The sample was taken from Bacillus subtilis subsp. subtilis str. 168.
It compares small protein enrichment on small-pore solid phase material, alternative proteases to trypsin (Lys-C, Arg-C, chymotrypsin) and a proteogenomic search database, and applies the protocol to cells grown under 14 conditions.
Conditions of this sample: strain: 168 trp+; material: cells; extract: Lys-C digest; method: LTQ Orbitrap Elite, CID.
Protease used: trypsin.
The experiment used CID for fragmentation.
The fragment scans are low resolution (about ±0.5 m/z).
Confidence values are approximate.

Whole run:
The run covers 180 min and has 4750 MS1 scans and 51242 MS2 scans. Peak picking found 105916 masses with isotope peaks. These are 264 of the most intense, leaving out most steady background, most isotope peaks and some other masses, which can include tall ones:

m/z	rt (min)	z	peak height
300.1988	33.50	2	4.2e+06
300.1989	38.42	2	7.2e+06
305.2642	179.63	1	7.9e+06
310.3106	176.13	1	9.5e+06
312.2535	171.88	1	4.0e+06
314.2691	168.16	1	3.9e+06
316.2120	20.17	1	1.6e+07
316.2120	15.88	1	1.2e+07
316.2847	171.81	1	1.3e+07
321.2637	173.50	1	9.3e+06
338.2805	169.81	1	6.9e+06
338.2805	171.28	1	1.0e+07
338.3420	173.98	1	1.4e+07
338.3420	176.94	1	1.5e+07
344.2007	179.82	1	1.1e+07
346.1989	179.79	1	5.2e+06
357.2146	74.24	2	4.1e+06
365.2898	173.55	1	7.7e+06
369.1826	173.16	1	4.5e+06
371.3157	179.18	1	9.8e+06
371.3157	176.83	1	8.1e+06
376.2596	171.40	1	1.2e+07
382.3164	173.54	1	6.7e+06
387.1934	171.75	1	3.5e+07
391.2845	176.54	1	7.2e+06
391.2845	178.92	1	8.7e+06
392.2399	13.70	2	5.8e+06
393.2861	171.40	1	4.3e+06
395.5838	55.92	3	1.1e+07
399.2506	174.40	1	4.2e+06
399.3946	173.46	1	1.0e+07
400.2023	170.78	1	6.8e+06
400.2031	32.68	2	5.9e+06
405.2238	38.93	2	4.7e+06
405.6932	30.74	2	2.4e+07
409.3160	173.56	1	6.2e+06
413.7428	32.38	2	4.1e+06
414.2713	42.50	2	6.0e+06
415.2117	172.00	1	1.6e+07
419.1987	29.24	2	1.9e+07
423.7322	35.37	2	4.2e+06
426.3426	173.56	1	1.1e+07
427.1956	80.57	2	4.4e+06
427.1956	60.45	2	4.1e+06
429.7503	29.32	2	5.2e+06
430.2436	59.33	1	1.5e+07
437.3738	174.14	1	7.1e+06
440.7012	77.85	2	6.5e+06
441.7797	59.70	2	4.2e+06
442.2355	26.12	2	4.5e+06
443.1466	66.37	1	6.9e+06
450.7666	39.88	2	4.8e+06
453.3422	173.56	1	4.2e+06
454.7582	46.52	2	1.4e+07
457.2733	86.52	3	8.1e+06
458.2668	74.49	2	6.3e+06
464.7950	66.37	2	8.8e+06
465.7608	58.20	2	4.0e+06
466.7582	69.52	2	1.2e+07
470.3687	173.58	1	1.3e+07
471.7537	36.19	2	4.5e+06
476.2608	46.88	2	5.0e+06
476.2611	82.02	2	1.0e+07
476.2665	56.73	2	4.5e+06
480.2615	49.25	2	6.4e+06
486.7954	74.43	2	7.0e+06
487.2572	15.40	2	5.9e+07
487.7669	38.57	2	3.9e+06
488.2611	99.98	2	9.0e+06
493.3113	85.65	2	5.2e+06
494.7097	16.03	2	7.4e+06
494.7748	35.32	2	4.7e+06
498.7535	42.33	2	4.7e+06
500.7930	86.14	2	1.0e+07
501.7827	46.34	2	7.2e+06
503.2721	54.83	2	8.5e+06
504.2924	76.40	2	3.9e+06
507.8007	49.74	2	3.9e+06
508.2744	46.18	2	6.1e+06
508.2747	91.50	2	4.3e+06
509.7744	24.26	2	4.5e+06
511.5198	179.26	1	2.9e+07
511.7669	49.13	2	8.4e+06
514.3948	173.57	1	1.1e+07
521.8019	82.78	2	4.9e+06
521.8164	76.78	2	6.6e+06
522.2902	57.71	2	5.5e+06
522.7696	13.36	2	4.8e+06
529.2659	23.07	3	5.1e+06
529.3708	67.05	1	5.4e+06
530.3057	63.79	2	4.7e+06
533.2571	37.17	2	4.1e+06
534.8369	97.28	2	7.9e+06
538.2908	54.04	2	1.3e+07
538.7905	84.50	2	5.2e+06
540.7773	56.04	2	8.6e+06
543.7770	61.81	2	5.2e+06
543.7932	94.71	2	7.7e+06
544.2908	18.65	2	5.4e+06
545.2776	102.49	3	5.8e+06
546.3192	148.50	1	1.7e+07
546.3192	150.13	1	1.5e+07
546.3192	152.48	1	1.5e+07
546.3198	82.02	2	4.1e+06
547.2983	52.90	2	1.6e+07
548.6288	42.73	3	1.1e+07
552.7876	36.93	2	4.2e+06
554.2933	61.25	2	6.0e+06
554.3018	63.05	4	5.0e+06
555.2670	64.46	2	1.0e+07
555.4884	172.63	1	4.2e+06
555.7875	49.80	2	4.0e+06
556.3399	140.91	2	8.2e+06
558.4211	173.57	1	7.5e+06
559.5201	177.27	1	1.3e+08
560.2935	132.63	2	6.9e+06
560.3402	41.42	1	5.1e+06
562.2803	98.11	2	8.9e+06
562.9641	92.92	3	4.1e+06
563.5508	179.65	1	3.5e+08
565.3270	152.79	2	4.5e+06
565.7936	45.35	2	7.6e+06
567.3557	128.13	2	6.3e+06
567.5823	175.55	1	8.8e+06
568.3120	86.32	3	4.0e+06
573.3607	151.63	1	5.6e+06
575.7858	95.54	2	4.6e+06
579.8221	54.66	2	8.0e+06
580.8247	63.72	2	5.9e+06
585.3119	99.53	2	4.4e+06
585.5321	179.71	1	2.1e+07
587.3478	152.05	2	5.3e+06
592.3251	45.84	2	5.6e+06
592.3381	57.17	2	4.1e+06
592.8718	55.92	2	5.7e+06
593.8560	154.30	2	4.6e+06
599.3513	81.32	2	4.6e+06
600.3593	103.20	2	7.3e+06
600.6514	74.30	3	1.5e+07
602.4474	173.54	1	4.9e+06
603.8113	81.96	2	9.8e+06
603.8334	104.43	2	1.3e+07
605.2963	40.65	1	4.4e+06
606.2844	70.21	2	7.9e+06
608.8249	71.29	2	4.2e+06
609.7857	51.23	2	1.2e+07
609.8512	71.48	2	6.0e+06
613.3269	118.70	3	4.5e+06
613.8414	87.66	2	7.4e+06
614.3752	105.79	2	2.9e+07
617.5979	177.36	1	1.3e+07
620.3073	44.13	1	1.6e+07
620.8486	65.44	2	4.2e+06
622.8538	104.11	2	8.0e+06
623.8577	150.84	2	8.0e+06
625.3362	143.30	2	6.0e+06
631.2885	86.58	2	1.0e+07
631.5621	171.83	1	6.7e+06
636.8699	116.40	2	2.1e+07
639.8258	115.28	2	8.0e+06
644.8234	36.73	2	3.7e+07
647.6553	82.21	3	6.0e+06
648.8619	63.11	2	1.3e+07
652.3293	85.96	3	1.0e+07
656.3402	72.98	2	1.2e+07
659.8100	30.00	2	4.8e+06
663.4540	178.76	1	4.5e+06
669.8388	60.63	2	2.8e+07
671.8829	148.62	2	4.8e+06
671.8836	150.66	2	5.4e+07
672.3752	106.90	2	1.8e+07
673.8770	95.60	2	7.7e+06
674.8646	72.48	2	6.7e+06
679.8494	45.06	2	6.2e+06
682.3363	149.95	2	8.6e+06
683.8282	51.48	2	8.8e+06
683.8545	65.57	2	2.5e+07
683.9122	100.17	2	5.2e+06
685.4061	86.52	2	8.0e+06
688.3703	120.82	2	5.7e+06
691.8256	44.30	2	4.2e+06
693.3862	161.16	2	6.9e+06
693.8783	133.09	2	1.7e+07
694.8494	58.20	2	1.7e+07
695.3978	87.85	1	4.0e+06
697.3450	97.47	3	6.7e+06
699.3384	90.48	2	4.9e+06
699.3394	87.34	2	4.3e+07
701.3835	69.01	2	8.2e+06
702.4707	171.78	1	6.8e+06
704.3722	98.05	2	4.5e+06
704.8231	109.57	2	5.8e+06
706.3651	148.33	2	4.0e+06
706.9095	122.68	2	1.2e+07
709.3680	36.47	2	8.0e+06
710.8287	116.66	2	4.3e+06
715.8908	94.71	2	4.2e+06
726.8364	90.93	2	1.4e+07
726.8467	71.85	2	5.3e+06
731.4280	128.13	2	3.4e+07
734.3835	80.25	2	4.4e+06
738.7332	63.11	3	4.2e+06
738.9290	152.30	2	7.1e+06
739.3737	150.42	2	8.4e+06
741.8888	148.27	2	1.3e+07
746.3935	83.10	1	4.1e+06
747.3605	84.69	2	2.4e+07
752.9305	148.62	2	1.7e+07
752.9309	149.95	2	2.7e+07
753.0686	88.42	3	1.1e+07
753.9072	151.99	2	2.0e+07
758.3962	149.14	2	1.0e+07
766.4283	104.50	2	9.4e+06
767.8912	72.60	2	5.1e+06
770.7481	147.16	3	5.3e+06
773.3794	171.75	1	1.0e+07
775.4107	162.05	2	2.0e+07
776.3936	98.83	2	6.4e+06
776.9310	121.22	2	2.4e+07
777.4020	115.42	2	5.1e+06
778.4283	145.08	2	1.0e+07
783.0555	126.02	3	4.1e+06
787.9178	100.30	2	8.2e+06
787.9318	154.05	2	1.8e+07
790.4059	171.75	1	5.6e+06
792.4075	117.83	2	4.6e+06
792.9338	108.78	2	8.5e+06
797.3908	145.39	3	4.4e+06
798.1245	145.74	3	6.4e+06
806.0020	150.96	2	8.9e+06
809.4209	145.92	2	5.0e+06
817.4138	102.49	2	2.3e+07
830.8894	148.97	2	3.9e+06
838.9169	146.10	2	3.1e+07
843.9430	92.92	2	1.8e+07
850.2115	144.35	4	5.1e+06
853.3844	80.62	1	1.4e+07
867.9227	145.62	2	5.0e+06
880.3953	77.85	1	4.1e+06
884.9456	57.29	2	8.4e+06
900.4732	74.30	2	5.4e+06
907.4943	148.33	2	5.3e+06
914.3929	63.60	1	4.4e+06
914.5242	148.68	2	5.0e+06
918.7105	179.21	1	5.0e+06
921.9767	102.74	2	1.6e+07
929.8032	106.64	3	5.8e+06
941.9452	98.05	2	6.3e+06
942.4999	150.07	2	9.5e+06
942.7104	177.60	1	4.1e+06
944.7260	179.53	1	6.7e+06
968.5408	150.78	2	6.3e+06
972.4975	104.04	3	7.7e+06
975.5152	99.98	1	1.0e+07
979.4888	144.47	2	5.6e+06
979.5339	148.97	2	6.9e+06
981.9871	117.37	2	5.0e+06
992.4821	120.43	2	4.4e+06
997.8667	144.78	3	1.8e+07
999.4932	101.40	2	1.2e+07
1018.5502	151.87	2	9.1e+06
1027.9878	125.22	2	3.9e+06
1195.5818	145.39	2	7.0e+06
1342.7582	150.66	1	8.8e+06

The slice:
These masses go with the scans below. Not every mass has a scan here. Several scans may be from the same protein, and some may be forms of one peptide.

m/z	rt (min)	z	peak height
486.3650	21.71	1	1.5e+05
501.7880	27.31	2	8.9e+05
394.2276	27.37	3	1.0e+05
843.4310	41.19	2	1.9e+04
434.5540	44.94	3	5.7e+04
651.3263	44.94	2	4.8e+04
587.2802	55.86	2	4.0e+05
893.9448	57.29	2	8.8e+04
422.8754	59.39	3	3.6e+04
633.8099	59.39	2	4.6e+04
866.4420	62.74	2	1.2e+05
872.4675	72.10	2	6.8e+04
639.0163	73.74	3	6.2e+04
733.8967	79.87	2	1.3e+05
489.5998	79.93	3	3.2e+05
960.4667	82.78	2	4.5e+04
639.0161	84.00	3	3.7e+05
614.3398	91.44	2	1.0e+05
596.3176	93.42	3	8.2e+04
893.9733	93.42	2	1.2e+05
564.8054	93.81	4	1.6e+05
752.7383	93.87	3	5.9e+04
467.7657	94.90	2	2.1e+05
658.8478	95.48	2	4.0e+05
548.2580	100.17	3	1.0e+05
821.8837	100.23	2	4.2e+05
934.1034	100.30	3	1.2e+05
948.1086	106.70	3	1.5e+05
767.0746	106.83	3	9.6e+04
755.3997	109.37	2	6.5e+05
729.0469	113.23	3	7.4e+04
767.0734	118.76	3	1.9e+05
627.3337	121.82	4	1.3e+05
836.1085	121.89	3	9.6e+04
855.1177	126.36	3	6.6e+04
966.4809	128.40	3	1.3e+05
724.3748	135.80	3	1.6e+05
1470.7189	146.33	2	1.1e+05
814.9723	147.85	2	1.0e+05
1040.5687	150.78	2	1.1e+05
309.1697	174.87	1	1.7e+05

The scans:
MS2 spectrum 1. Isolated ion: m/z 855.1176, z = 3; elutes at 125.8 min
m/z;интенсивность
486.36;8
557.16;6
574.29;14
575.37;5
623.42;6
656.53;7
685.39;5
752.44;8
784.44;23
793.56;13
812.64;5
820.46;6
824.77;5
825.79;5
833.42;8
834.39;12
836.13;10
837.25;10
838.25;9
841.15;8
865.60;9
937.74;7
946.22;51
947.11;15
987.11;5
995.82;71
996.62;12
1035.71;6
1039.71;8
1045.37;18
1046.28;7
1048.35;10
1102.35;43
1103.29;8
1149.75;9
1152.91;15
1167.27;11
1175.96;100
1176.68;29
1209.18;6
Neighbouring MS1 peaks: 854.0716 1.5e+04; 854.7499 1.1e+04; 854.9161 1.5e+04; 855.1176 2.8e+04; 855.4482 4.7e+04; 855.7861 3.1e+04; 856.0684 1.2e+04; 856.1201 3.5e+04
Best candidate: (cam)-GVFNVVYGAHDVVNGILEHPEIK
ID confidence: 60%
Close rivals: none found
Protein: Malonate-semialdehyde dehydrogenase (iolA, P42412), if the peptide is right
Matched peaks: 486.36 y4, 574.29 b5, 623.42 y5, 656.53 b6-NH3, 752.44 y6, 784.44 b15-H2O^2 or y21^3, 793.56 b15^2, 836.13 y15^2, 841.15 b16-H2O^2, 865.60 y7, 946.22 y17^2, 995.82 y18^2, 1035.71 y9, 1039.71 b19^2, 1045.37 y19^2, 1102.35 y20^2, 1149.75 y10, 1152.91 b21^2, 1175.96 y21^2, 1209.18 b22^2

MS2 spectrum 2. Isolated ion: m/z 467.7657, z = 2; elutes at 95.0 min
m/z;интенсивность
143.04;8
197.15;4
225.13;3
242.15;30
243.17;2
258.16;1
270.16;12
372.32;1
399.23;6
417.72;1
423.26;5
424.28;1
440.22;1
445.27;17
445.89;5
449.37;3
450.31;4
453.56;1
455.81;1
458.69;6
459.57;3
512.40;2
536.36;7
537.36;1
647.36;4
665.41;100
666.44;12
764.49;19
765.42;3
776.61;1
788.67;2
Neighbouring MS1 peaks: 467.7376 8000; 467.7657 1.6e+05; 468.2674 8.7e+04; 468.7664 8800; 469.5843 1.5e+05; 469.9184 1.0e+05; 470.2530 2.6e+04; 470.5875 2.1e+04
Best candidate: (cam)-LVELFEK
ID confidence: 80%
Close rivals: none found
Protein: Malonate-semialdehyde dehydrogenase (iolA, P42412), if the peptide is right
Matched peaks: 143.04 a1, 242.15 a2, 270.16 b2, 399.23 b3, 423.26 y3, 424.28 y3 13C, 512.40 b4, 536.36 y4, 537.36 y4 13C, 647.36 y5-H2O, 665.41 y5, 666.44 y5 13C, 764.49 y6, 765.42 y6 13C

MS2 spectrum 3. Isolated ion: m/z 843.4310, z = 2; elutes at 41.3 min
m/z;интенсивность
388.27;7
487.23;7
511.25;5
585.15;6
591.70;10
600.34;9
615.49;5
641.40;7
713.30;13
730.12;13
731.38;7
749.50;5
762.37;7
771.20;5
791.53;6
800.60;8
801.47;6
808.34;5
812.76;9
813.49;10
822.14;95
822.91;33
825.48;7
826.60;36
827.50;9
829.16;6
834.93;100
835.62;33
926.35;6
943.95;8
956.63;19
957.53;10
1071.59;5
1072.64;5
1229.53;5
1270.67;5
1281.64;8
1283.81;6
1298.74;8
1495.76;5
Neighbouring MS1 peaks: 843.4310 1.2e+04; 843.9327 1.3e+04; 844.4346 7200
Best candidate: (carb)-RQEASDNVQQVQIK
ID confidence: 35%
Close rivals: none found
Protein: Cyclic-di-AMP phosphodiesterase PgpH (pgpH, P46344), if the peptide is right
Matched peaks: 388.27 y3, 487.23 y4, 511.25 b4-NH3, 600.34 b10^2, 713.30 b6-NH3, 730.12 b6, 825.48 y7-NH3, 926.35 b8-NH3, 956.63 y8, 957.53 y8 13C, 1229.53 y11, 1270.67 a11, 1281.64 b11-NH3, 1298.74 b11

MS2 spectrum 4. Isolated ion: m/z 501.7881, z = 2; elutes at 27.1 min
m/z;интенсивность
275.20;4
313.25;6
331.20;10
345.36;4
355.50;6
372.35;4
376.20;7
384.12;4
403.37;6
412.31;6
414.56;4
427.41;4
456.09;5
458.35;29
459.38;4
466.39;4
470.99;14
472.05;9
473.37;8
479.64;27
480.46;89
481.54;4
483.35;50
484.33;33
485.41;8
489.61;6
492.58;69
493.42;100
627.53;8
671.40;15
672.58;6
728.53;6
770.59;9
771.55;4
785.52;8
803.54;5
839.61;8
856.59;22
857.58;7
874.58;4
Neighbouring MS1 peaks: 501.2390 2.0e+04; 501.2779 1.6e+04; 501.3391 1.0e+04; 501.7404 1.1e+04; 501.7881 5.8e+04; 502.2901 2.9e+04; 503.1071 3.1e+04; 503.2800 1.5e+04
Best candidate: (carb)-RVQSLTGAK
ID confidence: 70%
Close rivals: none found
Protein: Malonate-semialdehyde dehydrogenase (iolA, P42412), if the peptide is right
Matched peaks: 275.20 y3, 376.20 y4, 427.41 b3, 492.58 parent-H2O^2, 627.53 b5, 728.53 b6, 785.52 b7, 803.54 y8, 839.61 b8-NH3, 856.59 b8, 857.58 b8 13C

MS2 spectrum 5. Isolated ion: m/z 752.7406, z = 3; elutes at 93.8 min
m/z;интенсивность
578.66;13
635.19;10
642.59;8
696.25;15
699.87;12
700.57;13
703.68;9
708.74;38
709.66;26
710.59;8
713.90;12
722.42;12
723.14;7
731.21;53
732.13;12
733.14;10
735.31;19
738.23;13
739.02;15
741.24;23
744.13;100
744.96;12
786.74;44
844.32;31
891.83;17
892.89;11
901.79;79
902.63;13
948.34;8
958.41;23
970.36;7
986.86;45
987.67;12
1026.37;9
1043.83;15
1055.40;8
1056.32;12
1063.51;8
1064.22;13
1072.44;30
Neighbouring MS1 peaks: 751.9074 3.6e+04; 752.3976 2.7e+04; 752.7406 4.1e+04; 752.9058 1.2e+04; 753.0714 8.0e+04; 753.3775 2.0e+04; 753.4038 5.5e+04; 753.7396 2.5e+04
Best candidate: IGNGLDDGVFLGPVIREDNKK
ID confidence: 99%
Close rivals: none found
Protein: Malonate-semialdehyde dehydrogenase (iolA, P42412)
Matched peaks: 578.66 y10^2, 635.19 y11^2, 696.25 y19^3, 708.74 y12^2, 786.74 y14^2, 844.32 y15^2, 901.79 y16^2, 958.41 y17^2, 970.36 b10-H2O, 986.86 y18^2, 1043.83 y19^2, 1072.44 y20^2

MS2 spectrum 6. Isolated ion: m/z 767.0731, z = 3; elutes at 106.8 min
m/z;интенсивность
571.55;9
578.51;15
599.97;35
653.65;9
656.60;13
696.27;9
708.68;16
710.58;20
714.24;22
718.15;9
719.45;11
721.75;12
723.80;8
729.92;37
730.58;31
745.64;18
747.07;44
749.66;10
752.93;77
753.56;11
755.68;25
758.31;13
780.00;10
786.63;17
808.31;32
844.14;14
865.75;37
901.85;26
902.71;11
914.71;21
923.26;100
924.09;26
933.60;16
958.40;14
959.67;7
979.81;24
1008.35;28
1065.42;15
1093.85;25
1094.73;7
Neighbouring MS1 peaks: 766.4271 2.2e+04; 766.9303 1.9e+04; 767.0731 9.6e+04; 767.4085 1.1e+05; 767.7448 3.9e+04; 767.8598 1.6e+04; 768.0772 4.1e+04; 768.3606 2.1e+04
Best candidate: IGNGLDDGVFLGPVIREDNKK(carb)
ID confidence: 35%
Close rivals: IGNGLDDGVFLGPVIREDNK(carb)K - 30%
The fragments leave the site open.
Protein: Malonate-semialdehyde dehydrogenase (iolA, P42412), if the peptide is right
Matched peaks (top candidate): 599.97 y10^2, 653.65 y17^3, 656.60 y11^2, 710.58 y19^3, 729.92 y12^2, 808.31 y14^2, 865.75 y15^2, 923.26 y16^2, 979.81 y17^2, 1008.35 y18^2, 1065.42 y19^2, 1093.85 y20^2

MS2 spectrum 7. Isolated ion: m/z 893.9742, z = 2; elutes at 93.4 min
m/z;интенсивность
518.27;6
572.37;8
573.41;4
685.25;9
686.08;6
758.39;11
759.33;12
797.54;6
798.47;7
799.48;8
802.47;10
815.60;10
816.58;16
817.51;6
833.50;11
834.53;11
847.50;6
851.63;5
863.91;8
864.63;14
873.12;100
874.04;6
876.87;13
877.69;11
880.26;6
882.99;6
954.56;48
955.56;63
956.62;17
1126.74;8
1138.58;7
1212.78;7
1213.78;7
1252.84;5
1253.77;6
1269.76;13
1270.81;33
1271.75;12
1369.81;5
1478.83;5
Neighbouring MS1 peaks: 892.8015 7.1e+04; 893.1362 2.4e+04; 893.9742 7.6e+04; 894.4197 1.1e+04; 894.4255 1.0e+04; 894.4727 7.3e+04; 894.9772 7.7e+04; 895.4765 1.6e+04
Best candidate: AISFVGSK(carb)PVGEYVYK
ID confidence: 40%
Close rivals: none found
Protein: Malonate-semialdehyde dehydrogenase (iolA, P42412), if the peptide is right
Matched peaks: 518.27 b5, 572.37 y4, 685.25 y12^2, 758.39 y6, 815.60 b8-H2O, 816.58 b8-NH3, 817.51 b8-NH3 13C, 833.50 b8, 954.56 y8, 1212.78 y10, 1269.76 y11

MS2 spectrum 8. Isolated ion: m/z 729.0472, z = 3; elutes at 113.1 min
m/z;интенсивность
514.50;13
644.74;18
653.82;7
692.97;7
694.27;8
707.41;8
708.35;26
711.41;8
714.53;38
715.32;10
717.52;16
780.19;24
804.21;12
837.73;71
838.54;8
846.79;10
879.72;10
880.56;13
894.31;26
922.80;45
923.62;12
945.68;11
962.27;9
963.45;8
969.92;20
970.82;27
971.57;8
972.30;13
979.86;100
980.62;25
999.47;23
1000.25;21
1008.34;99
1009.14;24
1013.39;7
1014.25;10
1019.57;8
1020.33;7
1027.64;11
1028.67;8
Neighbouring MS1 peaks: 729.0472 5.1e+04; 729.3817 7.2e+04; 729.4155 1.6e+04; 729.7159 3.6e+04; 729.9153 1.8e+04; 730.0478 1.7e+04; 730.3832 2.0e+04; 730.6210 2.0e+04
Best candidate: (cam)-IGNGLDDGVFLGPVIREDNK
ID confidence: 60%
Close rivals: none found
Protein: Malonate-semialdehyde dehydrogenase (iolA, P42412), if the peptide is right
Matched peaks: 644.74 y11^2, 694.27 y12^2, 780.19 y14^2, 837.73 y15^2, 894.31 y16^2, 922.80 y17^2, 979.86 y18^2, 1008.34 y19^2, 1027.64 y9, 1028.67 y9 13C

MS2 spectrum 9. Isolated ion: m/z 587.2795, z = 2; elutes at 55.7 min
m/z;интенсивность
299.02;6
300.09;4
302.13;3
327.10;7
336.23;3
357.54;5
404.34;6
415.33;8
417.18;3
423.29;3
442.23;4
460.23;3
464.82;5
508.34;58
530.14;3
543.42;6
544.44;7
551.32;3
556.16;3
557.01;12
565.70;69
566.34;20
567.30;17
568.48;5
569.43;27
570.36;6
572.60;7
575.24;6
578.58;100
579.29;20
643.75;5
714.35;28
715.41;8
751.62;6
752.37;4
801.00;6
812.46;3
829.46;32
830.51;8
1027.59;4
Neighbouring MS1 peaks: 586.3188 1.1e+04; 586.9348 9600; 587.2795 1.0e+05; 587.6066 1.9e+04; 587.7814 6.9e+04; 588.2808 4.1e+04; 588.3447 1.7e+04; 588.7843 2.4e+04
Best candidate: (carb)-DSVDFYTRK
ID confidence: 85%
Close rivals: none found
Protein: Malonate-semialdehyde dehydrogenase (iolA, P42412)
Matched peaks: 327.10 b3-H2O, 404.34 y3, 415.33 y6^2, 442.23 b4-H2O, 460.23 b4, 464.82 y7^2, 508.34 y8^2, 578.58 parent-H2O^2, 714.35 y5, 715.41 y5 13C, 812.46 y6-NH3, 829.46 y6, 830.51 y6 13C, 1027.59 b8

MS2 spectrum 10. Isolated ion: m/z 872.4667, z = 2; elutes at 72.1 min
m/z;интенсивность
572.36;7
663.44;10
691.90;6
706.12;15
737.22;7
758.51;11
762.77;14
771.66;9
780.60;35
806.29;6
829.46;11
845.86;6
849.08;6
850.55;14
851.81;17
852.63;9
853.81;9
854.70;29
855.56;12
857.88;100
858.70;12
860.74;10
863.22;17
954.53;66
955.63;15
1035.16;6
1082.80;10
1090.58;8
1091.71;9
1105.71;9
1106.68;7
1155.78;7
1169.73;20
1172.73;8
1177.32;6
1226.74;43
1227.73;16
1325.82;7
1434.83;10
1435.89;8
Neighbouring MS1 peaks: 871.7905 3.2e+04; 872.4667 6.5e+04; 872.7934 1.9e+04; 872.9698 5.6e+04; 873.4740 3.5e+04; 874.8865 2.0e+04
Best candidate: AISFVGSKPVGEYVYK
ID confidence: 99%
Close rivals: none found
Protein: Malonate-semialdehyde dehydrogenase (iolA, P42412)
Matched peaks: 572.36 y4, 663.44 y12^2, 737.22 y13^2, 758.51 y6, 771.66 y14-H2O^2, 780.60 y14^2, 954.53 y8, 955.63 y8 13C, 1082.80 y9, 1155.78 b12-NH3, 1169.73 y10, 1172.73 b12, 1226.74 y11, 1227.73 y11 13C, 1325.82 y12, 1434.83 b14, 1435.89 b14 13C

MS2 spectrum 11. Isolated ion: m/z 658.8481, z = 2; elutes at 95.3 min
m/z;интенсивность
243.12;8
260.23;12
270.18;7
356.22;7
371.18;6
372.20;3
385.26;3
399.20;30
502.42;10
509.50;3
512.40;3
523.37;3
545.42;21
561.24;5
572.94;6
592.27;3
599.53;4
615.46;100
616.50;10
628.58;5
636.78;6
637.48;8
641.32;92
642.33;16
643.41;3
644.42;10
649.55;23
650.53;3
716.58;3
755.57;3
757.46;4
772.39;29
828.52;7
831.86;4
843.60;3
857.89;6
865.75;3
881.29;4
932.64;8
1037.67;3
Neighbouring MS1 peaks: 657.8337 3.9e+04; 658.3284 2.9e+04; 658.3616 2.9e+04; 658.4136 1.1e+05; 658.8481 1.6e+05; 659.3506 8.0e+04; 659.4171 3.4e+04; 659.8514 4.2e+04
Best candidate: (carb)-EVLC(cam)QVPISTK
ID confidence: 85%
Close rivals: none found
Protein: Malonate-semialdehyde dehydrogenase (iolA, P42412)
Matched peaks: 385.26 b3, 523.37 y9^2, 545.42 y5 or b4, 572.94 y10^2, 644.42 y6, 649.55 parent-H2O^2, 772.39 b6 or y7, 932.64 y8

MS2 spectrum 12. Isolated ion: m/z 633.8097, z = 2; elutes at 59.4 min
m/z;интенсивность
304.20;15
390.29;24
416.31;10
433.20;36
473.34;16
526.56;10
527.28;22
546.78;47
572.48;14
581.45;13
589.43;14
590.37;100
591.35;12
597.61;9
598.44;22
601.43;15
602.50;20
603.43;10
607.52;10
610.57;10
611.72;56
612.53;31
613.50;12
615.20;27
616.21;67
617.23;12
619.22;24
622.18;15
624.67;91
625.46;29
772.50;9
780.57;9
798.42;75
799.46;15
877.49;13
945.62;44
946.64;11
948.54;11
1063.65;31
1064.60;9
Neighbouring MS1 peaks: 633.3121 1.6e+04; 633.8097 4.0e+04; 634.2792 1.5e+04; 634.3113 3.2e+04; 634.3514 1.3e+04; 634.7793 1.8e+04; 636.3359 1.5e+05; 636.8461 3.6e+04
Best candidate: SSFFGTLHAN(deam)GK
ID confidence: 98%
Close rivals: none found
Protein: Malonate-semialdehyde dehydrogenase (iolA, P42412)
Matched peaks: 304.20 b3-H2O, 390.29 y4, 473.34 y9^2, 527.28 y5, 546.78 y10^2, 590.37 y11^2, 624.67 parent-H2O^2, 780.57 y8-H2O, 798.42 y8, 799.46 y8 13C, 877.49 b8, 945.62 y9, 946.64 y9 13C, 948.54 b9, 1063.65 b10, 1064.60 b10 13C

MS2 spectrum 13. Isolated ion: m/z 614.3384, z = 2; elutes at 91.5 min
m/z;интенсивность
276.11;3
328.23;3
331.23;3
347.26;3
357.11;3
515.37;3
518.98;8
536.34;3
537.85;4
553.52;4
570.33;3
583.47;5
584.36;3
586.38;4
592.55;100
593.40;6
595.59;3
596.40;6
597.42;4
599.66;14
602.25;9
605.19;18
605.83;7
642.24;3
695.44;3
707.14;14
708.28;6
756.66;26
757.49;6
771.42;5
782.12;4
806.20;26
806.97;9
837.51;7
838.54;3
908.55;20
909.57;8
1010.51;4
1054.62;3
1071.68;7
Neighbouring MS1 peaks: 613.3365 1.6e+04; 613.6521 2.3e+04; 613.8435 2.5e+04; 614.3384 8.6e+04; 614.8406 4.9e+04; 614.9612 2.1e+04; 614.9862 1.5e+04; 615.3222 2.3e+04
Best candidate: (carb)-IGNENAAALIAK
ID confidence: 40%
Close rivals: none found
Protein: Uncharacterized protein YpuA (ypuA, P31847), if the peptide is right
Matched peaks: 328.23 b3, 331.23 y3, 515.37 y5, 536.34 y11^2, 586.38 y6, 605.19 parent-H2O^2, 642.24 b6, 695.44 b7-H2O, 771.42 y8, 1010.51 b10, 1054.62 y11-NH3, 1071.68 y11

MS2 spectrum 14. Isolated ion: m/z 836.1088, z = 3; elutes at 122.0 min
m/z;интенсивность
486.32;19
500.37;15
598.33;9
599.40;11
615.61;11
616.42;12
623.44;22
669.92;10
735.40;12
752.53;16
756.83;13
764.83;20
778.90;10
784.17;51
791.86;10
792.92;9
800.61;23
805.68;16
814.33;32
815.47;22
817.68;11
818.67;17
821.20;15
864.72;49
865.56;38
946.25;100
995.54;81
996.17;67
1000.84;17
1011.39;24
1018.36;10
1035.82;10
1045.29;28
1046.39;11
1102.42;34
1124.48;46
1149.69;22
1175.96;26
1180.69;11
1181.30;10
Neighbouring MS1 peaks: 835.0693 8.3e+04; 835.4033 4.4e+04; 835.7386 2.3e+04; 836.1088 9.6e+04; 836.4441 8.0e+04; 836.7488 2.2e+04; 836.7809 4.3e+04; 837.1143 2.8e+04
Best candidate: GVFNVVYGAHDVVNGILEHPEIK
ID confidence: 99%
Close rivals: none found
Protein: Malonate-semialdehyde dehydrogenase (iolA, P42412)
Matched peaks: 486.32 y4, 500.37 b5-NH3, 598.33 b6-H2O, 599.40 b6-NH3, 616.42 b6, 623.44 y5, 735.40 y6-NH3 or y20^3, 752.53 y6, 764.83 b15^2, 784.17 y21^3, 800.61 y14^2, 864.72 y16^2, 865.56 y7, 946.25 y17^2, 995.54 y18^2, 1011.39 b19^2, 1045.29 y19^2, 1102.42 y20^2, 1124.48 b21^2, 1149.69 y10, 1175.96 y21^2, 1180.69 b22^2

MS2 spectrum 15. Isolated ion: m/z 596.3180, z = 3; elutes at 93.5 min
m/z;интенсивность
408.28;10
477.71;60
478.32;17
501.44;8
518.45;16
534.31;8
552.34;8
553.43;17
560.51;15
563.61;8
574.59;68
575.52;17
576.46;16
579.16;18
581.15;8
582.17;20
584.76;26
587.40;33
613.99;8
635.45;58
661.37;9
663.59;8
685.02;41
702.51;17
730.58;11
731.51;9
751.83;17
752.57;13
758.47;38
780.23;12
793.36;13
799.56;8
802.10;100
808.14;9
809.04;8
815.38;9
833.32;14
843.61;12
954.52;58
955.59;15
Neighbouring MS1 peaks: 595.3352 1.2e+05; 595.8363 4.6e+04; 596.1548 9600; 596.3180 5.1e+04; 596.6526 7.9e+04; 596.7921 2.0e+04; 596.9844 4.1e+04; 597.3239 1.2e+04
Best candidate: AISFVGSK(carb)PVGEYVYK
ID confidence: 40%
Close rivals: none found
Protein: Malonate-semialdehyde dehydrogenase (iolA, P42412), if the peptide is right
Matched peaks: 477.71 y8^2, 501.44 b5-NH3, 518.45 b5, 563.61 y9^2, 635.45 y11^2, 685.02 y12^2, 730.58 b14-H2O^2, 758.47 y6, 802.10 y14^2, 954.52 y8, 955.59 y8 13C

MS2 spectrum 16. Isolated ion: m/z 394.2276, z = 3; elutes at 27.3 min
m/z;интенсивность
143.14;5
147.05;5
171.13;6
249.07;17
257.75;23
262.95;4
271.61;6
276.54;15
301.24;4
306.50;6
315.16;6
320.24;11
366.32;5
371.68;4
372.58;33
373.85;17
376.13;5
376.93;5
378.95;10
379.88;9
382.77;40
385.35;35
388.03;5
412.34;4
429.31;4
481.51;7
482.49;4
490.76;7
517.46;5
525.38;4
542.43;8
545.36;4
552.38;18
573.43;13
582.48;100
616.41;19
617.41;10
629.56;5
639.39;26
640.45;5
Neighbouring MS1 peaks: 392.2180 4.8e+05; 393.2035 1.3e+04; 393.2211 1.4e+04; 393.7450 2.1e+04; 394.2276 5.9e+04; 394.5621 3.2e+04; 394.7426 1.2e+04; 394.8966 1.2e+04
Best candidate: (carb)-KRTLSYIEK
ID confidence: 50%
Close rivals: K(carb)RTLSYIEK - 35%
The fragments leave the site open.
Protein: Malonate-semialdehyde dehydrogenase (iolA, P42412)
Matched peaks (top candidate): 147.05 y1, 276.54 y4^2 or y2, 320.24 y5^2, 412.34 b3-NH3, 429.31 b3, 542.43 b4, 552.38 y4, 629.56 b5, 639.39 y5, 640.45 y5 13C

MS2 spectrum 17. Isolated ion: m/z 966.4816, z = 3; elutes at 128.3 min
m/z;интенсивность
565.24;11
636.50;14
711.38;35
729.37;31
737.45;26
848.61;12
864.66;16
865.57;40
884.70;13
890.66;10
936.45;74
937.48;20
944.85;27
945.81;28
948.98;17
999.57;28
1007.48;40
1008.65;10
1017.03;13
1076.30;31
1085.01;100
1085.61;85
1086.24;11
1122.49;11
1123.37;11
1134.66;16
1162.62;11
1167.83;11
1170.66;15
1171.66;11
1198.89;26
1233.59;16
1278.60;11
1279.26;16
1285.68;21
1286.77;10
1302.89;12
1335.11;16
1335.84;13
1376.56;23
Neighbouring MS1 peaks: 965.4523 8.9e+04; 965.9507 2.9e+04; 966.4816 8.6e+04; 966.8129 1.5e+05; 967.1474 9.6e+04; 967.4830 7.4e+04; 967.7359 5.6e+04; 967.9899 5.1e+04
Best candidate: EVLC(cam)QVPISTKEDIDYAAQTAAEAFK
ID confidence: 99%
Close rivals: none found
Protein: Malonate-semialdehyde dehydrogenase (iolA, P42412)
Matched peaks: 565.24 y5, 636.50 y6, 711.38 b6-H2O, 729.37 b6, 737.45 y7, 864.66 b15^2, 865.57 y8, 890.66 y24^3, 936.45 y9, 937.48 y9 13C, 1007.48 y10, 1008.65 y10 13C, 1017.03 b18^2, 1076.30 y20-H2O^2, 1085.01 y20^2, 1134.66 y21^2, 1170.66 y11, 1171.66 y11 13C, 1198.89 y22^2, 1278.60 y23^2, 1285.68 y12, 1286.77 y12 13C, 1302.89 b24^2, 1335.11 y24^2, 1376.56 b25^2

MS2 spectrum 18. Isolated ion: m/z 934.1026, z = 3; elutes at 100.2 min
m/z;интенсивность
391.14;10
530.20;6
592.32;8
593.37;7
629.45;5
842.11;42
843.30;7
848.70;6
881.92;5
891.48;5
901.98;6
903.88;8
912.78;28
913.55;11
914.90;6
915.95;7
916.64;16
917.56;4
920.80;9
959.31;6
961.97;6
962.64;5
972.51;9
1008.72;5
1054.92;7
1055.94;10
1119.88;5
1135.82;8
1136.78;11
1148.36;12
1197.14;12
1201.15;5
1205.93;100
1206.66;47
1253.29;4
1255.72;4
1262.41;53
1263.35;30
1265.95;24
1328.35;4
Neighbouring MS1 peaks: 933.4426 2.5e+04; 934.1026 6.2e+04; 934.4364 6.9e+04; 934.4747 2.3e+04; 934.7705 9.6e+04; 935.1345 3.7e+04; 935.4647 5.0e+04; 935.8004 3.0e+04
Best candidate: NYIN(deam)GEWVESKTDQYEDVVNPATK
ID confidence: 90%
Close rivals: NYINGEWVESKTDQ(deam)YEDVVNPATK - 5%
The fragments leave the site open.
Protein: Malonate-semialdehyde dehydrogenase (iolA, P42412)
Matched peaks (top candidate): 391.14 b3, 530.20 y5, 629.45 y6, 842.11 y22^3, 912.78 y16^2, 914.90 b15^2, 959.31 b8-H2O, 961.97 y17^2, 972.51 y9, 1054.92 y18^2, 1135.82 b19^2, 1148.36 y20^2, 1205.93 y21^2, 1262.41 y22^2

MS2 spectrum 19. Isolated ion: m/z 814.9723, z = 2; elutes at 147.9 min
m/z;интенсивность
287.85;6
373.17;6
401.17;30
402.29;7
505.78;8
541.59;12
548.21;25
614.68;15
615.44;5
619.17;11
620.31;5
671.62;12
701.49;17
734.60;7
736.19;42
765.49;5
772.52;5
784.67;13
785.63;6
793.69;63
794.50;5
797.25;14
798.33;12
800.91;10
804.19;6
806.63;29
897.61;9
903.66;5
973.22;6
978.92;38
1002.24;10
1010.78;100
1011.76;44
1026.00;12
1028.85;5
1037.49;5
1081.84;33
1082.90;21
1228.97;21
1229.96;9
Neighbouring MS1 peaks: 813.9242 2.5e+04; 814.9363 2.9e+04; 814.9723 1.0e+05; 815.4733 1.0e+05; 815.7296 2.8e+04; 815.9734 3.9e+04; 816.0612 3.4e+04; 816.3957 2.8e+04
Best candidate: (carb)-DEIFAPVLSVIRVK
ID confidence: 85%
Close rivals: none found
Protein: Malonate-semialdehyde dehydrogenase (iolA, P42412)
Matched peaks: 373.17 a3, 401.17 b3, 505.78 y9^2, 541.59 y10^2, 548.21 b4, 614.68 y5, 619.17 b5, 620.31 b5 13C, 671.62 y12^2, 701.49 y6, 736.19 y13^2, 1010.78 y9, 1011.76 y9 13C, 1081.84 y10, 1082.90 y10 13C, 1228.97 y11, 1229.96 y11 13C

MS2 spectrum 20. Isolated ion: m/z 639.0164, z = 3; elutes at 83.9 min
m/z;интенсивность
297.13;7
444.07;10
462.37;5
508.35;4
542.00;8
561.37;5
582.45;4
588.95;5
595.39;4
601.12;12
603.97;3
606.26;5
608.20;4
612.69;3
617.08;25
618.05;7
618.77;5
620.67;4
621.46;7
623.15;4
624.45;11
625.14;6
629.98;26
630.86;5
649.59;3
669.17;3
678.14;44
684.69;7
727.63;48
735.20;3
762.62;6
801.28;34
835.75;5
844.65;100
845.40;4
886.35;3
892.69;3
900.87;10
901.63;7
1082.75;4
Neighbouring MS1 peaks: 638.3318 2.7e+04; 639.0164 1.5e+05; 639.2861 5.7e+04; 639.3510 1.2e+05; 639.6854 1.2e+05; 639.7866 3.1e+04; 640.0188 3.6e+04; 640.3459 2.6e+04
Best candidate: (carb)-AISFVGSKPVGEYVYKK
ID confidence: 85%
Close rivals: none found
Protein: Malonate-semialdehyde dehydrogenase (iolA, P42412)
Matched peaks: 444.07 y7^2, 462.37 b4, 542.00 y9^2, 561.37 b5, 601.12 y16^3, 649.59 y11^2, 678.14 y12^2, 727.63 y13^2, 801.28 y14^2, 844.65 y15^2, 900.87 y16^2, 1082.75 y9

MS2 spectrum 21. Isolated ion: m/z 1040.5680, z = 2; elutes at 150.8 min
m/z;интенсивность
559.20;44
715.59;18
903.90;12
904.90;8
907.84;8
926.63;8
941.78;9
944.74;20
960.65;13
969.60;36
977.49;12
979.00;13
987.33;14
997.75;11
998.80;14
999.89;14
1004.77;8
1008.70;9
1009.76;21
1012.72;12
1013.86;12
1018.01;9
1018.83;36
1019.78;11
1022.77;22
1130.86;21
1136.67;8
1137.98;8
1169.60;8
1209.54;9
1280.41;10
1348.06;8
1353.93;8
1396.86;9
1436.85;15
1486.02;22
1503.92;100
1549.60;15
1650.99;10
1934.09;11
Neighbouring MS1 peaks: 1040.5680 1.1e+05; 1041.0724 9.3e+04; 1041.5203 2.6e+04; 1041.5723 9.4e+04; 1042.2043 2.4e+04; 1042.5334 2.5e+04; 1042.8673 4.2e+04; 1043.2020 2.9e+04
Best candidate: (carb)-VYVTAPFEVSGTAALTGLIK
ID confidence: 40%
Close rivals: none found
Protein: Uncharacterized protein YpuA (ypuA, P31847), if the peptide is right
Matched peaks: 715.59 y7, 926.63 y10-H2O, 944.74 y10, 960.65 y19-H2O^2, 969.60 y19^2, 1130.86 y12, 1136.67 b10, 1436.85 b14, 1486.02 y15-H2O, 1503.92 y15, 1650.99 b16, 1934.09 b19

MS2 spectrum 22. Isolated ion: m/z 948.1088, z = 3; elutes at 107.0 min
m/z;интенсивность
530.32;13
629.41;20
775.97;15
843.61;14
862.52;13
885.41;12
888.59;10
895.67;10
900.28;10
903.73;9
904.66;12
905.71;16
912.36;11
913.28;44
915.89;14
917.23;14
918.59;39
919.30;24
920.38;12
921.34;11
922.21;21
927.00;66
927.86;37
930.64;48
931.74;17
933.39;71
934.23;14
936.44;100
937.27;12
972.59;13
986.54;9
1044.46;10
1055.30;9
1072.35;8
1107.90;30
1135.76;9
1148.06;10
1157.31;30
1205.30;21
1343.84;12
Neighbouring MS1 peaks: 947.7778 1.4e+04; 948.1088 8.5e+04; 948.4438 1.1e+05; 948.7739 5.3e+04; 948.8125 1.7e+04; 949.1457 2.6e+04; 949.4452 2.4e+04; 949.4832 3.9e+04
Best candidate: (carb)-NYINGEWVESKTDQYEDVVNPATK
ID confidence: 35%
Close rivals: none found
Protein: Malonate-semialdehyde dehydrogenase (iolA, P42412), if the peptide is right
Matched peaks: 530.32 y5, 629.41 y6, 843.61 y8, 912.36 y16^2, 927.00 b15-H2O^2, 972.59 y9, 1055.30 y18^2, 1107.90 b18^2, 1135.76 y10, 1148.06 y20^2 or b19-H2O^2, 1157.31 b19^2, 1205.30 y21^2 or b20-H2O^2

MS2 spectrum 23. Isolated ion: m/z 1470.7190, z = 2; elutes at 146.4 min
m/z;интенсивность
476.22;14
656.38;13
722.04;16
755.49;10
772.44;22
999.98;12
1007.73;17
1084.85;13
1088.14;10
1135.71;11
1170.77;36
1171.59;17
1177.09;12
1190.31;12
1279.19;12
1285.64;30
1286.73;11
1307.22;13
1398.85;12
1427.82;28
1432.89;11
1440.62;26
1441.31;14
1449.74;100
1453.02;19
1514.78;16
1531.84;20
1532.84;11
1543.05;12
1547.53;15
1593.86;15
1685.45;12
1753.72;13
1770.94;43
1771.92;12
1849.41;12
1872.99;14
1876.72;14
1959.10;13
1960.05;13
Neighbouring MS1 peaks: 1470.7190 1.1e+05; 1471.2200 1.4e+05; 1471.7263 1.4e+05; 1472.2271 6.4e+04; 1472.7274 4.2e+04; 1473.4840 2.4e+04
Best candidate: (carb)-EVLC(cam)QVPISTKEDIDYAAQTAAEAFK
ID confidence: 30%
Close rivals: none found
Protein: Malonate-semialdehyde dehydrogenase (iolA, P42412), if the peptide is right
Matched peaks: 476.22 y4-H2O, 656.38 b5-NH3, 755.49 b6-NH3, 772.44 b6, 1007.73 y10, 1170.77 y11 or b10, 1285.64 y12, 1286.73 y12 13C, 1398.85 y13, 1427.82 b12, 1514.78 a13, 1543.05 b13, 1770.94 y16, 1771.92 y16 13C, 1959.10 y18, 1960.05 y18 13C

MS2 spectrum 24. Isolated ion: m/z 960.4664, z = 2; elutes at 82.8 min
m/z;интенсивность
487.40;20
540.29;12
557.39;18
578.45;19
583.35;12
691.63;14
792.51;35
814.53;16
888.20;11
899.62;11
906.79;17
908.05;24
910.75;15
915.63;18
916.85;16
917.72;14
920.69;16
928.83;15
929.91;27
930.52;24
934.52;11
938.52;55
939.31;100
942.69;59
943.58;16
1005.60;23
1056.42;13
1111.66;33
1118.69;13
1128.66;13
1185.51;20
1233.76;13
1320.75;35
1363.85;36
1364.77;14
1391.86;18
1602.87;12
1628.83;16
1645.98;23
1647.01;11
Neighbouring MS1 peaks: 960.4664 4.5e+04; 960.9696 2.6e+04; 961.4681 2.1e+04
Best candidate: QVDDAASDLNVTLTDSQK
ID confidence: 99%
Close rivals: none found
Protein: Uncharacterized protein YpuA (ypuA, P31847)
Matched peaks: 578.45 y5, 583.35 b6-NH3, 691.63 y6, 792.51 y7, 915.63 b9, 1005.60 y9, 1111.66 b11-NH3, 1118.69 y10, 1128.66 b11, 1233.76 y11, 1320.75 y12, 1391.86 y13, 1628.83 b16-NH3, 1645.98 b16, 1647.01 b16 13C

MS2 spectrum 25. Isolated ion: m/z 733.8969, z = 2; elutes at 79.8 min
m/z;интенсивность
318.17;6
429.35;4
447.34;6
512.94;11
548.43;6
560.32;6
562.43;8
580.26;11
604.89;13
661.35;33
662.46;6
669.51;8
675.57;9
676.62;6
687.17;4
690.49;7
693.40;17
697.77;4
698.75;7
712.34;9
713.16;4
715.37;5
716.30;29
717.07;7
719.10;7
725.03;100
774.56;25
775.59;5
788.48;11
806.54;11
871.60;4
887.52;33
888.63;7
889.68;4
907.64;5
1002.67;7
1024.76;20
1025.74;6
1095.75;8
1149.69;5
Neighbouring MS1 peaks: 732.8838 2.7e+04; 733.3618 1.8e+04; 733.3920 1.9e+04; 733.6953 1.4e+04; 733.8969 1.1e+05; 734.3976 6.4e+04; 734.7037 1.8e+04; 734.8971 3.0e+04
Best candidate: EELAHLITIENGK
ID confidence: 99%
Close rivals: none found
Protein: Malonate-semialdehyde dehydrogenase (iolA, P42412)
Matched peaks: 318.17 y3, 429.35 y4-H2O, 447.34 y4, 512.94 y9^2, 548.43 y10^2, 560.32 y5, 562.43 b5-H2O, 580.26 b5, 604.89 y11^2, 661.35 y6, 662.46 y6 13C, 669.51 y12^2, 675.57 b6-H2O, 693.40 b6, 725.03 parent-H2O^2, 774.56 y7, 775.59 y7 13C, 788.48 b7-H2O, 806.54 b7, 887.52 y8, 888.63 y8 13C, 907.64 b8, 1002.67 b9-H2O, 1024.76 y9, 1025.74 y9 13C, 1095.75 y10, 1149.69 b10

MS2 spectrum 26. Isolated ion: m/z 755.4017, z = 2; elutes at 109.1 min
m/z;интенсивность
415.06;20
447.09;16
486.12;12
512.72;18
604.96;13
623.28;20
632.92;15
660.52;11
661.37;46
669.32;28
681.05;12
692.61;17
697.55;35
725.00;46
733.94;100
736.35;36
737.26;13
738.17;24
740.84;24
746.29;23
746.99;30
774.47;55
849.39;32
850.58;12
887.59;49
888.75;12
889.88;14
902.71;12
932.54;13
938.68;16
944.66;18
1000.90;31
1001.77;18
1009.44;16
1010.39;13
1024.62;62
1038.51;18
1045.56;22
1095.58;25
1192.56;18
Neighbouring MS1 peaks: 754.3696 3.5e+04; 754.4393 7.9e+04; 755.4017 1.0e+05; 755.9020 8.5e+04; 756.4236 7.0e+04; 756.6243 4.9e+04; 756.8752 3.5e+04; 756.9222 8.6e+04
Compared with scan 25, this peptide measures about 43.01 Da heavier. Shared peaks include scan 25's y6, y7, y8, y9, y9^2, y10, y11^2 and y12^2. Shifted by that mass: scan 25's b5 to 623.28, b6 to 736.35, b7 to 849.39, b10 to 1192.56.
Best candidate: (carb)-EELAHLITIENGK
ID confidence: 85%
Close rivals: none found
Protein: Malonate-semialdehyde dehydrogenase (iolA, P42412)
Matched peaks: 415.06 b3, 447.09 y4, 486.12 b4, 512.72 y9^2, 604.96 y11^2, 623.28 b5, 660.52 y12-H2O^2, 661.37 y6, 669.32 y12^2, 736.35 b6, 737.26 b6 13C, 746.29 parent-H2O^2, 774.47 y7, 849.39 b7, 850.58 b7 13C, 887.59 y8, 888.75 y8 13C, 932.54 b8-H2O, 1024.62 y9, 1045.56 b9-H2O, 1095.58 y10, 1192.56 b10

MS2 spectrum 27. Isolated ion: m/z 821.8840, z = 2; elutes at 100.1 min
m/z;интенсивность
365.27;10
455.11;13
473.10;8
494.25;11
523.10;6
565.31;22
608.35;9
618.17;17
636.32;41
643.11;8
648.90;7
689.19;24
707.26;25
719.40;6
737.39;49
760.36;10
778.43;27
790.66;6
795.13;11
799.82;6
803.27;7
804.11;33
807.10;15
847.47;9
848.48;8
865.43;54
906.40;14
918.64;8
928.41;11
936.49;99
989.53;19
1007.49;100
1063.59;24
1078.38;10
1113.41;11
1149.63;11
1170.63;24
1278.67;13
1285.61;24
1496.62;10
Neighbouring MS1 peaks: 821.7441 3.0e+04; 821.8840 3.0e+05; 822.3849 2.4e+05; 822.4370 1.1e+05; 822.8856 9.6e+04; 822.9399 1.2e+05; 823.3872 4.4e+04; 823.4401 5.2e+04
Against scan 17, the neutral mass is about 1254.67 Da lighter. Recurring here: scan 17's y5, y6, y7, y8, y9, y10, y11 and y12.
Best candidate: EDIDYAAQTAAEAFK
ID confidence: 99%
Close rivals: none found
Protein: Malonate-semialdehyde dehydrogenase (iolA, P42412)
Matched peaks: 365.27 y3, 455.11 b4-H2O, 473.10 b4, 494.25 y4, 565.31 y5, 608.35 a5, 618.17 b5-H2O, 636.32 y6, 689.19 b6-H2O, 707.26 b6, 719.40 y7-H2O, 737.39 y7, 760.36 b7-H2O, 778.43 b7, 847.47 y8-H2O, 865.43 y8, 906.40 b8, 936.49 y9, 989.53 y10-H2O or b9-H2O, 1007.49 y10, 1078.38 b10, 1149.63 b11, 1170.63 y11, 1278.67 b12, 1285.61 y12, 1496.62 b14

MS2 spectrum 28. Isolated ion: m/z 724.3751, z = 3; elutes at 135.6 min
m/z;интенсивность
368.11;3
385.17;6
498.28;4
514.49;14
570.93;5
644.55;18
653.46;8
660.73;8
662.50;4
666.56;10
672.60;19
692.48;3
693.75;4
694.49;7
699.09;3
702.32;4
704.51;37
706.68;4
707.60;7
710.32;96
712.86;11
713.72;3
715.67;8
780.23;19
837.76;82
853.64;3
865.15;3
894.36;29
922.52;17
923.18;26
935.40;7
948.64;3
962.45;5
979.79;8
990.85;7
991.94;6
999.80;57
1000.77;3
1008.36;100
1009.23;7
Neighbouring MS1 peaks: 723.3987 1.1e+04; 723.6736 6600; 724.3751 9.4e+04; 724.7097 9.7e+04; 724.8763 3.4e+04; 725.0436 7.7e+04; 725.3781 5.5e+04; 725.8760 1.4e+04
Best candidate: (carb)-IGNGLDDGVFLGPVIREDNK
ID confidence: 80%
Close rivals: none found
Protein: Malonate-semialdehyde dehydrogenase (iolA, P42412), if the peptide is right
Matched peaks: 368.11 b4-NH3, 385.17 b4, 498.28 b5, 514.49 y9^2 or y14-H2O^3, 570.93 y10^2, 644.55 y11^2, 653.46 y18^3, 666.56 y19-H2O^3, 672.60 y19^3, 710.32 b7-H2O, 780.23 y14^2, 837.76 y15^2, 894.36 y16^2, 922.52 y17^2, 979.79 y18^2, 1008.36 y19^2

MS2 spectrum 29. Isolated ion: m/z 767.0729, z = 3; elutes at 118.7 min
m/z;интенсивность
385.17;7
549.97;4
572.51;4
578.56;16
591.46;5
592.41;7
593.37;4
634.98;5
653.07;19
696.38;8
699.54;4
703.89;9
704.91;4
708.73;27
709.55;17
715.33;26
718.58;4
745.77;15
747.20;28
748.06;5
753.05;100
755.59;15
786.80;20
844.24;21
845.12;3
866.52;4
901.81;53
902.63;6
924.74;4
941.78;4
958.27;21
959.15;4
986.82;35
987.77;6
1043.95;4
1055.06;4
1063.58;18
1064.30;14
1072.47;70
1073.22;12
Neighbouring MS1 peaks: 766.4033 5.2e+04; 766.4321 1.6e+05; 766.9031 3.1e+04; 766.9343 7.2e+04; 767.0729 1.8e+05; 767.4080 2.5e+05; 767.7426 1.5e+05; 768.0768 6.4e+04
Against scan 5, the neutral mass is about 43.00 Da heavier. The peaks in common include scan 5's y11^2, y12^2, y14^2, y15^2, y16^2, y17^2, y18^2 and y20^2.
Best candidate: (carb)-IGNGLDDGVFLGPVIREDNKK
ID confidence: 85%
Close rivals: none found
Protein: Malonate-semialdehyde dehydrogenase (iolA, P42412)
Matched peaks: 385.17 b4, 549.97 y9^2, 578.56 y10^2, 592.41 b12-H2O^2, 634.98 y11^2, 708.73 y12^2, 715.33 y20^3, 747.20 b15-H2O^2, 786.80 y14^2, 844.24 y15^2, 866.52 b9-H2O, 901.81 y16^2, 958.27 y17^2, 986.82 y18^2, 1072.47 y20^2

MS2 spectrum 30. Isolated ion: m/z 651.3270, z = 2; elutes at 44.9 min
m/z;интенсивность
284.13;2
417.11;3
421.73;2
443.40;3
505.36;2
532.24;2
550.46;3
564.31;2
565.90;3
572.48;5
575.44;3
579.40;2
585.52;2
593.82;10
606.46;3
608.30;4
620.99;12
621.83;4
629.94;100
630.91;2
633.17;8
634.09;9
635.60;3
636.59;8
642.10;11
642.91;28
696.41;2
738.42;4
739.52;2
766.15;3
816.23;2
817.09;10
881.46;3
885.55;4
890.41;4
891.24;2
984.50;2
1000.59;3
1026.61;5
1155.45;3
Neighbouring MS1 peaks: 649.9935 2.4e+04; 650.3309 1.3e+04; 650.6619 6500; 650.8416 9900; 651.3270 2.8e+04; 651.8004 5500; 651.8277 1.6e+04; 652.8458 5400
Best candidate: DSVDFYTRK(carb)K
ID confidence: 85%
Close rivals: none found
Protein: Malonate-semialdehyde dehydrogenase (iolA, P42412)
Matched peaks: 284.13 b3-H2O, 417.11 b4, 443.40 y6^2, 550.46 y8^2, 564.31 b5, 575.44 y4, 593.82 y9^2, 642.10 parent-H2O^2, 738.42 y5, 739.52 y5 13C, 885.55 y6, 984.50 b8, 1000.59 y7, 1155.45 b9

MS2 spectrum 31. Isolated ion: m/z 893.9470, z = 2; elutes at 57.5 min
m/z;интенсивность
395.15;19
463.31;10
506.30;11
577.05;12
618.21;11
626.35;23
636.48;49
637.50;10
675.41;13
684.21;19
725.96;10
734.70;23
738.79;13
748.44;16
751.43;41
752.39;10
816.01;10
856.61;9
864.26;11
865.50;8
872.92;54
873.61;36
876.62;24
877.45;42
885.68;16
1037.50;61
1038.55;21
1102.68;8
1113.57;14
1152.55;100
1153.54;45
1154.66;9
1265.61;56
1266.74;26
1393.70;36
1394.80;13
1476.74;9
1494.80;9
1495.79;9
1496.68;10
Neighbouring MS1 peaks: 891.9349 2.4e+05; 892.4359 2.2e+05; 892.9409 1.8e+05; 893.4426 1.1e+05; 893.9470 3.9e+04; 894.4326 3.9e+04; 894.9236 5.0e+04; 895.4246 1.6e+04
Best candidate: not identified

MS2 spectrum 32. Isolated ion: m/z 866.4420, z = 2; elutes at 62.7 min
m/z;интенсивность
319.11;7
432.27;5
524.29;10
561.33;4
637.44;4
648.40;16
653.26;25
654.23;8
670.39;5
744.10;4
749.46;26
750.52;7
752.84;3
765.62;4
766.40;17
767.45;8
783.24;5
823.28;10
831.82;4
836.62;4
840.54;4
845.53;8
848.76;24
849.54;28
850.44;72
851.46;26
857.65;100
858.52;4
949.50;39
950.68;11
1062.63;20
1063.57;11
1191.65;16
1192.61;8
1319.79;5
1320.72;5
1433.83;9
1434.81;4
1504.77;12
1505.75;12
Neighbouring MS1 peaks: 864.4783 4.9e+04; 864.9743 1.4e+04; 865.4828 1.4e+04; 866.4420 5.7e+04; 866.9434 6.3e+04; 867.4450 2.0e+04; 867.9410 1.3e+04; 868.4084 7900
Best candidate: QVANQELVTTSELGDK
ID confidence: 99%
Close rivals: none found
Protein: Uncharacterized protein YpuA (ypuA, P31847)
Matched peaks: 319.11 y3, 432.27 y4, 524.29 b5-NH3, 561.33 y5, 648.40 y6, 653.26 b6-NH3, 654.23 b6-NH3 13C, 670.39 b6, 744.10 y14-H2O^2, 749.46 y7, 750.52 y7 13C, 752.84 y14^2, 765.62 b7-H2O, 766.40 b7-NH3, 767.45 b7-NH3 13C, 850.44 y8, 851.46 y8 13C, 857.65 parent-H2O^2, 949.50 y9, 950.68 y9 13C, 1062.63 y10, 1063.57 y10 13C, 1191.65 y11, 1192.61 y11 13C, 1319.79 y12, 1320.72 y12 13C, 1433.83 y13, 1434.81 y13 13C, 1504.77 y14, 1505.75 y14 13C

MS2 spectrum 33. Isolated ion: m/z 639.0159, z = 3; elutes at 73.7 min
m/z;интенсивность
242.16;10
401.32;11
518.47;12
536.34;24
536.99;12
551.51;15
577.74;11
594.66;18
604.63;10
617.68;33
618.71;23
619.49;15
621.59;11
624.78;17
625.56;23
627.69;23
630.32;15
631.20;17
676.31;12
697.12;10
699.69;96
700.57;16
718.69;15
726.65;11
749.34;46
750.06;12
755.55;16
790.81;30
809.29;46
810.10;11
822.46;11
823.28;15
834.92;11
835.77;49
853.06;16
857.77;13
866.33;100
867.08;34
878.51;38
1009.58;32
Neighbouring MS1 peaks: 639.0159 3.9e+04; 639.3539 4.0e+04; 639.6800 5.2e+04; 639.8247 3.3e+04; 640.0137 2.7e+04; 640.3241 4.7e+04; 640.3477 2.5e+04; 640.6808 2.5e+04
Best candidate: none found

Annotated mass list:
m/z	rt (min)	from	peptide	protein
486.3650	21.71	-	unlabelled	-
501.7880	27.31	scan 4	(carb)-RVQSLTGAK (uncertain)	iolA, if the peptide is right
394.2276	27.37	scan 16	(carb)-KRTLSYIEK (site uncertain)	iolA
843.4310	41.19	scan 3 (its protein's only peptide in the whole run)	(carb)-RQEASDNVQQVQIK (only a guess)	pgpH, if the peptide is right (rests on one peptide)
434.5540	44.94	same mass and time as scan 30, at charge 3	DSVDFYTRK(carb)K	iolA
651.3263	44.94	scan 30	DSVDFYTRK(carb)K	iolA
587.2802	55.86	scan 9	(carb)-DSVDFYTRK	iolA
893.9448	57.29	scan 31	unlabelled	-
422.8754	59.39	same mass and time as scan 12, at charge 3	SSFFGTLHAN(deam)GK	iolA
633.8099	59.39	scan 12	SSFFGTLHAN(deam)GK	iolA
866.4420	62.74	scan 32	QVANQELVTTSELGDK	ypuA
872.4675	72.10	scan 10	AISFVGSKPVGEYVYK	iolA
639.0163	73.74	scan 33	unlabelled	-
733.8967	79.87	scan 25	EELAHLITIENGK	iolA
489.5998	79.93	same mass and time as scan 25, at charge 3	EELAHLITIENGK	iolA
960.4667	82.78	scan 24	QVDDAASDLNVTLTDSQK	ypuA
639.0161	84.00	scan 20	(carb)-AISFVGSKPVGEYVYKK	iolA
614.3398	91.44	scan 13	(carb)-IGNENAAALIAK (only a guess)	ypuA, if the peptide is right
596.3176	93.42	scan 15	AISFVGSK(carb)PVGEYVYK (only a guess)	iolA, if the peptide is right
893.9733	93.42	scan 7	AISFVGSK(carb)PVGEYVYK (only a guess)	iolA, if the peptide is right
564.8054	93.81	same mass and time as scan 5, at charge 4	IGNGLDDGVFLGPVIREDNKK	iolA
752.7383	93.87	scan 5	IGNGLDDGVFLGPVIREDNKK	iolA
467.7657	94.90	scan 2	(cam)-LVELFEK (uncertain)	iolA, if the peptide is right
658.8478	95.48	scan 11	(carb)-EVLC(cam)QVPISTK	iolA
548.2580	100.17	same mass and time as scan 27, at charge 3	EDIDYAAQTAAEAFK	iolA
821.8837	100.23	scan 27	EDIDYAAQTAAEAFK	iolA
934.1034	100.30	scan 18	NYIN(deam)GEWVESKTDQYEDVVNPATK (site uncertain)	iolA
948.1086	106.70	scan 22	(carb)-NYINGEWVESKTDQYEDVVNPATK (only a guess)	iolA, if the peptide is right
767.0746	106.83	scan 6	IGNGLDDGVFLGPVIREDNKK(carb) (only a guess)	iolA, if the peptide is right
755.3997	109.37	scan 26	(carb)-EELAHLITIENGK	iolA
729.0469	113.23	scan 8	(cam)-IGNGLDDGVFLGPVIREDNK (uncertain)	iolA, if the peptide is right
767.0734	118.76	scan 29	(carb)-IGNGLDDGVFLGPVIREDNKK	iolA
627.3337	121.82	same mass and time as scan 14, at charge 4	GVFNVVYGAHDVVNGILEHPEIK	iolA
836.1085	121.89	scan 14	GVFNVVYGAHDVVNGILEHPEIK	iolA
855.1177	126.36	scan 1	(cam)-GVFNVVYGAHDVVNGILEHPEIK (uncertain)	iolA, if the peptide is right
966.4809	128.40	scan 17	EVLC(cam)QVPISTKEDIDYAAQTAAEAFK	iolA
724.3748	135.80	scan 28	(carb)-IGNGLDDGVFLGPVIREDNK (uncertain)	iolA, if the peptide is right
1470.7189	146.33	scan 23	(carb)-EVLC(cam)QVPISTKEDIDYAAQTAAEAFK (only a guess)	iolA, if the peptide is right
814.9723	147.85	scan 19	(carb)-DEIFAPVLSVIRVK	iolA
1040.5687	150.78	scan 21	(carb)-VYVTAPFEVSGTAALTGLIK (only a guess)	ypuA, if the peptide is right
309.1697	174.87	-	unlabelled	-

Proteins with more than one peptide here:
- Scans 5, 9, 10, 11, 12, 14, 16, 17, 18, 19, 20, 25, 26, 27, 29 and 30: 14 peptides of Malonate-semialdehyde dehydrogenase (iolA, P42412). These scans cover residues 9-58, 84-96, 200-239, 313-341, 381-394 and 454-475 of its 487 residues. Scans 1, 2, 4, 6, 7, 8, 15, 22, 23 and 28 may belong here too.
- Scans 24 and 32: 2 peptides of Uncharacterized protein YpuA (ypuA, P31847). These scans cover residues 163-178 and 210-227 of its 290 residues. Scans 13 and 21 may belong here too.